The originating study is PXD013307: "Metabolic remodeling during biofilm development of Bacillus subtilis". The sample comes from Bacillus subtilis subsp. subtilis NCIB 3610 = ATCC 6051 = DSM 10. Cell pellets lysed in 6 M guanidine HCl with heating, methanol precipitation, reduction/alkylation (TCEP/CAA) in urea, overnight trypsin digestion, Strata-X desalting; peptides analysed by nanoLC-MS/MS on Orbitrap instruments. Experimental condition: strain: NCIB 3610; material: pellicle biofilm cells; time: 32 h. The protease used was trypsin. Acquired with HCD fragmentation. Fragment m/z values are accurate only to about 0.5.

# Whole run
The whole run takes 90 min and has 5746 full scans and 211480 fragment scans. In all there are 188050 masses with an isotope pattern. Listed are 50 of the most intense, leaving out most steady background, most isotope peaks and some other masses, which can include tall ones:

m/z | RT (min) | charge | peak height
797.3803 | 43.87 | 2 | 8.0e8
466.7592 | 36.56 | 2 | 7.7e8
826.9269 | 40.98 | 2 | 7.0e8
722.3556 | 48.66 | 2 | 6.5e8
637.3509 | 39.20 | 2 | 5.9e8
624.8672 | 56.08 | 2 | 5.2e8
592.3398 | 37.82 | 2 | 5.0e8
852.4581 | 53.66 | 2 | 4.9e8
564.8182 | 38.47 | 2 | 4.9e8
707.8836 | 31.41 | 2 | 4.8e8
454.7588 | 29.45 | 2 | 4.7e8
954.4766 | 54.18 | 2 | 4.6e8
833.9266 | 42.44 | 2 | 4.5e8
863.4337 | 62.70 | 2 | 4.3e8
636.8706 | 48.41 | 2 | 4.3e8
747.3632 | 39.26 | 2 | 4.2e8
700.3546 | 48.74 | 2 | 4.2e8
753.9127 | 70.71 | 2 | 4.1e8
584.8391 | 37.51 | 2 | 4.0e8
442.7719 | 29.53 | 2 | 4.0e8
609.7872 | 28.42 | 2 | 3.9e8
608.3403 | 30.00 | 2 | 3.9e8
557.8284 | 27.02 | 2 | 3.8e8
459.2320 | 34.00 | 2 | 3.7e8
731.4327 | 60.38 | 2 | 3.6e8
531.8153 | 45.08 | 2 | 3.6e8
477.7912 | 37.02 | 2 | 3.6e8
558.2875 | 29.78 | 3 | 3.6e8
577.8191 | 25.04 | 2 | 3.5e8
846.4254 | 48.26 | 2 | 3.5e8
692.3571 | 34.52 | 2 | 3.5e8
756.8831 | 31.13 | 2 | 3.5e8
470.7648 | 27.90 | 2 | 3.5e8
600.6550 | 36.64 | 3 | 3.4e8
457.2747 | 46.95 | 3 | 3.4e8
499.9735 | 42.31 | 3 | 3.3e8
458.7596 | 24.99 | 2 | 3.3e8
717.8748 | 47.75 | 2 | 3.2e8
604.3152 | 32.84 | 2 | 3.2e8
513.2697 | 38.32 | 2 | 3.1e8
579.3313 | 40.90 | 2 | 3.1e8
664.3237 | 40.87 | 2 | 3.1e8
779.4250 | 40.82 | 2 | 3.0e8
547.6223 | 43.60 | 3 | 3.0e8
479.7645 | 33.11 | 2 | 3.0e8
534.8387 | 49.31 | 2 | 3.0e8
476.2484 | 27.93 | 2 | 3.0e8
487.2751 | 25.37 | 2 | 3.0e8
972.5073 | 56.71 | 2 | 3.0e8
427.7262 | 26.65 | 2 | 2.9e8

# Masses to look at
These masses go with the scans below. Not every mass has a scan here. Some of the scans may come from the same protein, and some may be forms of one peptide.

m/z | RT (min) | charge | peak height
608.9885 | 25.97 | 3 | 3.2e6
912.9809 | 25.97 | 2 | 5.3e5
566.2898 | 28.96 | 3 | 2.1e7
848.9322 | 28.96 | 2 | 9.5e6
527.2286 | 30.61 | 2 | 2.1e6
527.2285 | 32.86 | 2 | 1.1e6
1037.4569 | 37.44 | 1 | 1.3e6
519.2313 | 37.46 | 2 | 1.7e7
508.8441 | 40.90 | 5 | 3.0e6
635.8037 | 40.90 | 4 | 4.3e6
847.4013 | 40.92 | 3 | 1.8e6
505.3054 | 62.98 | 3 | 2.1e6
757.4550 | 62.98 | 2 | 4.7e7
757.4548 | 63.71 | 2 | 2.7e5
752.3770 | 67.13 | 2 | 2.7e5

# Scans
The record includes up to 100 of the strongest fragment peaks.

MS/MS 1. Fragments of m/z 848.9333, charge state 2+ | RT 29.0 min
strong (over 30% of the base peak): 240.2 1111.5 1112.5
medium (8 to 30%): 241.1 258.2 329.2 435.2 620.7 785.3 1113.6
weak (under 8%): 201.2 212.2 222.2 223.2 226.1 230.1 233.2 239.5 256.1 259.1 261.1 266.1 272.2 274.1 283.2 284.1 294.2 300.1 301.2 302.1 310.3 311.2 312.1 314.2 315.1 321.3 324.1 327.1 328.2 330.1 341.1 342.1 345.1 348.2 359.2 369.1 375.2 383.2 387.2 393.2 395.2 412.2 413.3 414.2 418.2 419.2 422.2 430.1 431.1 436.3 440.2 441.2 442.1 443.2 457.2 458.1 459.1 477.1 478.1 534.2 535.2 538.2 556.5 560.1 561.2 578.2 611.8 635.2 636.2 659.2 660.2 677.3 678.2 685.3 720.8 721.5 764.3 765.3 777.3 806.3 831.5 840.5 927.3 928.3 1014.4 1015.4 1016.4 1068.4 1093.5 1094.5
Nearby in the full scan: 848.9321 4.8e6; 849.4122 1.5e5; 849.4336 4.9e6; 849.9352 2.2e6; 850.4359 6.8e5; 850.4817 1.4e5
What it could be:
#1 GSLAEKPSYETVPYR 99%
Labelled peaks:
240.2 b3-H2O
1111.5 y9
258.2 b3
329.2 b4
435.2 y3
620.7 y10++
418.2 y3-NH3
635.2 y5
436.3 y3 iso1
440.2 b5-H2O
301.2 a4
311.2 b4-H2O
458.1 b5
430.1 a5
1014.4 y8
1094.5 y9-NH3
534.2 y4
764.3 y6
535.2 y4 iso1

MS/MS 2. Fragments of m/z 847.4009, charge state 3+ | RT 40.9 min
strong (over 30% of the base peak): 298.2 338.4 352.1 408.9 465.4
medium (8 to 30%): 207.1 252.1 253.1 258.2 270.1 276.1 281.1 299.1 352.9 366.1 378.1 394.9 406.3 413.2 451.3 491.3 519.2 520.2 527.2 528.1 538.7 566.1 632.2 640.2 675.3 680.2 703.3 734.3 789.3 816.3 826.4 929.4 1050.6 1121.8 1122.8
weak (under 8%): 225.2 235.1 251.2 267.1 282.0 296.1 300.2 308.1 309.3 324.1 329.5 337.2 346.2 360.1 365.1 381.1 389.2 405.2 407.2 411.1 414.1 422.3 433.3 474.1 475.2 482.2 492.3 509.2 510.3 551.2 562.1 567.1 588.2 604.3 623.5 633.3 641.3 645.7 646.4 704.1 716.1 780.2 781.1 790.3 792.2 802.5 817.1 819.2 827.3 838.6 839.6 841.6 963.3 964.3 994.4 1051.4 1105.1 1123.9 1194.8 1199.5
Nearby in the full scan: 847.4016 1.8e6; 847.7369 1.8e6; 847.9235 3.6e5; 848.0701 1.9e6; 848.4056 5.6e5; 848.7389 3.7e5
What it could be:
#1 HC(cam)PNGHLIFVDEASHWINHEK 99%
Labelled peaks:
298.2 b2
408.9 b7++
352.1 b6++
465.4 b8++
270.1 a2
527.2 y4
826.4 y6
538.7 b9++
640.2 y5
394.9 b3
566.1 b5
413.2 y3
703.3 b6
258.2 y2-H2O
276.1 y2
816.3 b7
789.3 b14++
929.4 b8
207.1 y3++
1050.6 y8
528.1 y4 iso1
827.3 y6 iso1
704.1 b6 iso1
645.7 b11++
963.3 y7
641.3 y5 iso1
1051.4 y8 iso1
567.1 b5 iso1
588.2 b10++

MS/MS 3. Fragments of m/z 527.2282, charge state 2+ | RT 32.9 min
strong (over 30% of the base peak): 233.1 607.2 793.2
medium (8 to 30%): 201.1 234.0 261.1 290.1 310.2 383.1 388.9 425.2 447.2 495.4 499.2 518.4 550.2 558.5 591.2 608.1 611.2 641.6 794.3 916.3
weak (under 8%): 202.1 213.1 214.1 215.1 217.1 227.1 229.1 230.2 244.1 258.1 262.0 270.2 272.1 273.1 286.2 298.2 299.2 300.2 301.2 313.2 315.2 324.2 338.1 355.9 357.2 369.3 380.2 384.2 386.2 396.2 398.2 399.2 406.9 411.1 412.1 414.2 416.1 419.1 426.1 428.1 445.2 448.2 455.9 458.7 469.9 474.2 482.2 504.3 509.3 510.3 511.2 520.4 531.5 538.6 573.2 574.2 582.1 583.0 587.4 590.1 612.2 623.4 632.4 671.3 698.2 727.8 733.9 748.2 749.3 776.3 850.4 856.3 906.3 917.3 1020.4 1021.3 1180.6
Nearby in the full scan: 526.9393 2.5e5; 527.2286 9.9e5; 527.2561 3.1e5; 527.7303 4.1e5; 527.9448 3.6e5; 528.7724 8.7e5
What it could be:
#1 M(ox)IWGMEDR 99%
Labelled peaks:
793.2 y6
233.1 a2
607.2 y5
794.3 y6 iso1
261.1 b2
290.1 y2
608.1 y5 iso1
447.2 b3
518.4 prec-H2O++
550.2 y4
776.3 y6-NH3
906.3 y7
504.3 b4
272.1 y2-H2O
448.2 b3 iso1

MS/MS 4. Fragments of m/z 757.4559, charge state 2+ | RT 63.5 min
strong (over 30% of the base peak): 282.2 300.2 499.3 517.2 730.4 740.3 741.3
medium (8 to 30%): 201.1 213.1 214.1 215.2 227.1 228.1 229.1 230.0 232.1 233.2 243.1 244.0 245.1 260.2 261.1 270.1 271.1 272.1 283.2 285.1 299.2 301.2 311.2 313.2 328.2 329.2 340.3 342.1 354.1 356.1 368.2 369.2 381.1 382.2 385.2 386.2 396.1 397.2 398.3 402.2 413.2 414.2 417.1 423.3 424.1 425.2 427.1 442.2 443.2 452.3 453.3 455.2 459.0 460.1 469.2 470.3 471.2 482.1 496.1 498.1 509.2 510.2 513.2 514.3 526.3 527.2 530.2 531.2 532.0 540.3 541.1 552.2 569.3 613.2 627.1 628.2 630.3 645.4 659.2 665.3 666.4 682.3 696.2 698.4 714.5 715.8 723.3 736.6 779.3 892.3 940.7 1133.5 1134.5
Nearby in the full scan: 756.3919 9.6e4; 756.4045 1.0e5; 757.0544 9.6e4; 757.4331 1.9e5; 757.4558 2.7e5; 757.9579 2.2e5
What it could be:
#1 PAIVNQLILEYLK 65%
Labelled peaks:
282.2 b3
381.1 b4
423.3 y3
260.2 y2
552.2 y4
736.6 b7
1133.5 y9
665.3 y5

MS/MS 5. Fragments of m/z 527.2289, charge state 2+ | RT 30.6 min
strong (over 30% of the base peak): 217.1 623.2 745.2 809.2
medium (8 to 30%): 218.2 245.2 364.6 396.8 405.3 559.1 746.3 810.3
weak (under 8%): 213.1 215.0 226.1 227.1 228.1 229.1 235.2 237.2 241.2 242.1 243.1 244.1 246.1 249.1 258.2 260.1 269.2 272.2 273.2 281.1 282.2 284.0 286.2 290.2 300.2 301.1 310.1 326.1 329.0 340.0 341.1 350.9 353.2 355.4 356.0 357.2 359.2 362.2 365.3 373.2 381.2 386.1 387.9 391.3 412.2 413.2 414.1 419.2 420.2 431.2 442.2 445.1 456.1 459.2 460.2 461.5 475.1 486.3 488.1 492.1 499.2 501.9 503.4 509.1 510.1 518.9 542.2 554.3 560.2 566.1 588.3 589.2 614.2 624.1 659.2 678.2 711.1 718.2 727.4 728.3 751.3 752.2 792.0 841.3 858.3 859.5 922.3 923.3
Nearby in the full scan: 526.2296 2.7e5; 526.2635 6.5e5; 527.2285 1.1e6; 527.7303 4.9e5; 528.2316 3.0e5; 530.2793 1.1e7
What it could be:
#1 MIWGM(ox)EDR 99%
Labelled peaks:
217.1 a2
809.2 y6
623.2 y5
810.3 y6 iso1
245.2 b2
405.3 y6++
624.1 y5 iso1
290.2 y2
566.1 y4
922.3 y7
419.2 y3
227.1 b2-H2O
431.2 b3
488.1 b4
923.3 y7 iso1
420.2 y3 iso1

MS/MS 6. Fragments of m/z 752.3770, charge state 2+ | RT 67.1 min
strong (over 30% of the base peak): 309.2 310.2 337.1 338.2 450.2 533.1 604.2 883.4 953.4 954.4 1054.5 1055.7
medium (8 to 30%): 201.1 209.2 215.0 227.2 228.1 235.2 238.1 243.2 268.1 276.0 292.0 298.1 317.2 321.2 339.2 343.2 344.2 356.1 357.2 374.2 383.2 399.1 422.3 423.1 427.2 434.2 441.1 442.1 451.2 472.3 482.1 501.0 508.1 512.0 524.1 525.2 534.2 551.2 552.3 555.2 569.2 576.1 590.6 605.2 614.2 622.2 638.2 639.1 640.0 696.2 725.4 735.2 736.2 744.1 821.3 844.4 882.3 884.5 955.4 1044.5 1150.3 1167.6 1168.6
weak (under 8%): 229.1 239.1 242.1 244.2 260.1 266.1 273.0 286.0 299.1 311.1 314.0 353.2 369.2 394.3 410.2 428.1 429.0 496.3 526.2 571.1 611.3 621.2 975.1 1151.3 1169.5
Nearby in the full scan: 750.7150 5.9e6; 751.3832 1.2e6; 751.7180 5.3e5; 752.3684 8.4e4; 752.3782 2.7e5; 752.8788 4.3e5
What it could be:
#1 (pyro)-QPGALTAMLNWYR 99%
Labelled peaks:
337.1 b4
338.2 y2
1054.5 y8
953.4 y7
533.1 b6-H2O
450.2 b5
551.2 b6
209.2 b2
238.1 a3
735.2 b8-H2O
638.2 y4
882.3 y6
524.1 y3
422.3 a5
534.2 b6-H2O iso1
725.4 a8
1167.6 y9
736.2 b8-H2O iso1
266.1 b3
621.2 y4-NH3

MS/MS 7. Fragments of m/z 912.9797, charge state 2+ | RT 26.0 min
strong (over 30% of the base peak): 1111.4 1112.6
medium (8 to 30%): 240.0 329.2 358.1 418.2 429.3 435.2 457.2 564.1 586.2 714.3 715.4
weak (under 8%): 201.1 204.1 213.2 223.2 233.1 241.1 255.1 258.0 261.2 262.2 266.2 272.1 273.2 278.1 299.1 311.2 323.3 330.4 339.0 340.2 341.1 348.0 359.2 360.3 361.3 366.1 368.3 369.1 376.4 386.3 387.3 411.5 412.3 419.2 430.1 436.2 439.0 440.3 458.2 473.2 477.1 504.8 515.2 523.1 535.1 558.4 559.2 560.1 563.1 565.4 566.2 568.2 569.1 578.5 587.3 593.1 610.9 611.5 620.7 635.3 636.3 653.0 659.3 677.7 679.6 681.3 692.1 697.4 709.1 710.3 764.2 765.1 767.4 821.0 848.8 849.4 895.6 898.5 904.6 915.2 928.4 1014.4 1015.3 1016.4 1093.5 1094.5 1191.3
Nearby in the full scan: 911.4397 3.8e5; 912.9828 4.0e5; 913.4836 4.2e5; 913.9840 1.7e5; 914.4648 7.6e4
Relative to scan 1, the neutral mass is about 128.09 Da heavier. Shared peaks include scan 1's y3, y5, y8 and y9. Moved by the same mass: that scan's b3 to 386.3 (b4 here), b4 to 457.2 (b5 here), b5 to 586.2 (b6 here).
What it could be:
#1 KGSLAEKPSYETVPYR 99%
Labelled peaks:
1111.4 y9
714.3 b7
435.2 y3
586.2 b6
358.1 a4
418.2 y3-NH3
457.2 b5
429.3 a5
386.3 b4
587.3 b6 iso1
635.3 y5
369.1 b4-NH3
568.2 b6-H2O
436.2 y3 iso1
419.2 y3-NH3 iso1
898.5 b9
387.3 b4 iso1
697.4 b7-NH3
1014.4 y8
1093.5 y9-H2O
255.1 b3-H2O

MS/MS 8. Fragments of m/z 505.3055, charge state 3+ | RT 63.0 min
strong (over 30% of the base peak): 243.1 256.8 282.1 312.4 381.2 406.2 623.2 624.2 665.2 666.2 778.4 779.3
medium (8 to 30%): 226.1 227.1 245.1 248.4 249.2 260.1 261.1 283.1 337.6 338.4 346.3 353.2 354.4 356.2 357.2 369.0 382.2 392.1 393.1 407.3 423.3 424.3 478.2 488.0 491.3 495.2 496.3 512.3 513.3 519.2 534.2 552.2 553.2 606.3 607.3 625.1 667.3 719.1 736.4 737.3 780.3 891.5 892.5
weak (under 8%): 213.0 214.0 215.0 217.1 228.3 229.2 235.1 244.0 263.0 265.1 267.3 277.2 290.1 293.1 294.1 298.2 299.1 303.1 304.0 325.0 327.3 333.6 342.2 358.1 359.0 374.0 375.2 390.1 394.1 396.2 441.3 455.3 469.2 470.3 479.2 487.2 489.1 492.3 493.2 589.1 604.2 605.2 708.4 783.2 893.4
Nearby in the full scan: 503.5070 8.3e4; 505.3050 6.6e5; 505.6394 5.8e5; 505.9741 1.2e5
What it could be:
#1 PAIVNQLILEYLK 99%
Labelled peaks:
665.2 y5
778.4 y6
623.2 b6
779.3 y6 iso1
666.2 y5 iso1
381.2 b4
282.1 b3
312.4 b6++
624.2 b6 iso1
243.1 y2-NH3
406.2 y3-NH3
423.3 y3
495.2 b5
552.2 y4
260.1 y2
478.2 b5-NH3
891.5 y7
353.2 a4
736.4 b7
369.0 b7++
534.2 y4-H2O
424.3 y3 iso1
553.2 y4 iso1
892.5 y7 iso1
407.3 y3-NH3 iso1
479.2 b5-NH3 iso1

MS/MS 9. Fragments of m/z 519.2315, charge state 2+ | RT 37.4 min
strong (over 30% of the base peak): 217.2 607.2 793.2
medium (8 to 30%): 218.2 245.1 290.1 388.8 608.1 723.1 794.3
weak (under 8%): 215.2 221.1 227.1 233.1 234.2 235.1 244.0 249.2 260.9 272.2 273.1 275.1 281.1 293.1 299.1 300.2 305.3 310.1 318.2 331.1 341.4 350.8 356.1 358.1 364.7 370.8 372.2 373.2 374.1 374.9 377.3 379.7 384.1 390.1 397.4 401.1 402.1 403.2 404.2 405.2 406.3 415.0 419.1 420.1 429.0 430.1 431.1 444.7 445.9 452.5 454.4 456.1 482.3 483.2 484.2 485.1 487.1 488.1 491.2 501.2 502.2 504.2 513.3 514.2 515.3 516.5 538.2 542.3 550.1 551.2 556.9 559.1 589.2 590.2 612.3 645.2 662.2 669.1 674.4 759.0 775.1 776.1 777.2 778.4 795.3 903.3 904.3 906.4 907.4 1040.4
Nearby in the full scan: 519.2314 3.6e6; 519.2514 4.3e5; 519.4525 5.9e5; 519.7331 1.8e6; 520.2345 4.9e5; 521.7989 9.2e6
Against scan 3, this peptide measures about 15.99 Da lighter. Shared peaks include that scan's y2, y4, y5, y6 and y7. Moved by the same mass: scan 3's b2 to 245.1, b3 to 431.1, b4 to 488.1.
What it could be:
#1 MIWGMEDR 99%
Labelled peaks:
793.2 y6
217.2 a2
607.2 y5
794.3 y6 iso1
245.1 b2
290.1 y2
608.1 y5 iso1
906.4 y7
550.1 y4
419.1 y3
488.1 b4
227.1 b2-H2O
907.4 y7 iso1
273.1 y2-NH3
272.2 y2-H2O
551.2 y4 iso1
431.1 b3
420.1 y3 iso1

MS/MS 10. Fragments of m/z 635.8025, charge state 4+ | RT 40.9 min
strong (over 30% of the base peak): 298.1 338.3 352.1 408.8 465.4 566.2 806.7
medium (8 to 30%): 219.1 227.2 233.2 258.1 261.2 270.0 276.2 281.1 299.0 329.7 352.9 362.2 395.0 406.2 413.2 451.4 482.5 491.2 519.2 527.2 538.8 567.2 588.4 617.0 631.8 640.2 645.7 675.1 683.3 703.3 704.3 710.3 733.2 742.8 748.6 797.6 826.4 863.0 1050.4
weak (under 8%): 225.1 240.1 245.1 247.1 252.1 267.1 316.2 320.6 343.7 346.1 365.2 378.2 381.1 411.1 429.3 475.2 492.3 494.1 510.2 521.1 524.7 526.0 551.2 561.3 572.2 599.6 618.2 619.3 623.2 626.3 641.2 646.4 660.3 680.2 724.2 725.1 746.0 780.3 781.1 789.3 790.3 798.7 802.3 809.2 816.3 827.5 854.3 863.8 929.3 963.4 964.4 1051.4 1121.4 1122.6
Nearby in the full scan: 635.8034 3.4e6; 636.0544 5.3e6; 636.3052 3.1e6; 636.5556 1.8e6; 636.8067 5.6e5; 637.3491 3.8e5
Same neutral mass as scan 2, at another charge and at about the same time. Shared peaks include that scan's b10++, b11++, b14++, y2, y3, y4, y6 and y8.
What it could be:
#1 HC(cam)PNGHLIFVDEASHWINHEK 99%
Labelled peaks:
352.1 b6++
408.8 b7++
298.1 b2
465.4 b8++
566.2 b5
806.7 y13++
826.4 y6
703.3 b6
538.8 b9++
527.2 y4
733.2 y12++
482.5 y7++
863.0 y14++
748.6 y19+++
413.2 y3
276.2 y2
567.2 b5 iso1
645.7 b11++
704.3 b6 iso1
270.0 a2
1050.4 y8
683.3 y11++
588.4 b10++
491.2 b4-H2O
827.5 y6 iso1
789.3 b14++
816.3 b7
746.0 b13++
1051.4 y8 iso1

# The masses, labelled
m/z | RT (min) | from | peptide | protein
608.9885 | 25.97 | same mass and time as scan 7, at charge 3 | KGSLAEKPSYETVPYR | yfhM
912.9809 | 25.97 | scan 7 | KGSLAEKPSYETVPYR | yfhM
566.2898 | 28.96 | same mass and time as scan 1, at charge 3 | GSLAEKPSYETVPYR | yfhM
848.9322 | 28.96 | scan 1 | GSLAEKPSYETVPYR | yfhM
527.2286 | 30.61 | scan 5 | MIWGM(ox)EDR | yfhM
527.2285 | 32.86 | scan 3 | M(ox)IWGMEDR | yfhM
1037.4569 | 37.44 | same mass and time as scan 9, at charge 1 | MIWGMEDR | yfhM
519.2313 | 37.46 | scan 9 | MIWGMEDR | yfhM
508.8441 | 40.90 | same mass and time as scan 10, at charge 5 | HC(cam)PNGHLIFVDEASHWINHEK | yfhM
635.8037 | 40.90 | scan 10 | HC(cam)PNGHLIFVDEASHWINHEK | yfhM
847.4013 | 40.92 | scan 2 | HC(cam)PNGHLIFVDEASHWINHEK | yfhM
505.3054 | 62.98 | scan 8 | PAIVNQLILEYLK | yfhM
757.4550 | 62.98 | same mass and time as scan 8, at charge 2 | PAIVNQLILEYLK | yfhM
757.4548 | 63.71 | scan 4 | PAIVNQLILEYLK (uncertain) | yfhM, if the peptide is right
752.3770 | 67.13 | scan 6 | (pyro)-QPGALTAMLNWYR | yfhM

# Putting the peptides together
- Scans 1, 2, 3, 5, 6, 7, 8, 9 and 10: 6 peptides of AB hydrolase superfamily protein YfhM (yfhM, O31581). These scans cover residues 199-211, 215-238 and 251-284 of its 286 residues. Scan 4 may belong here too.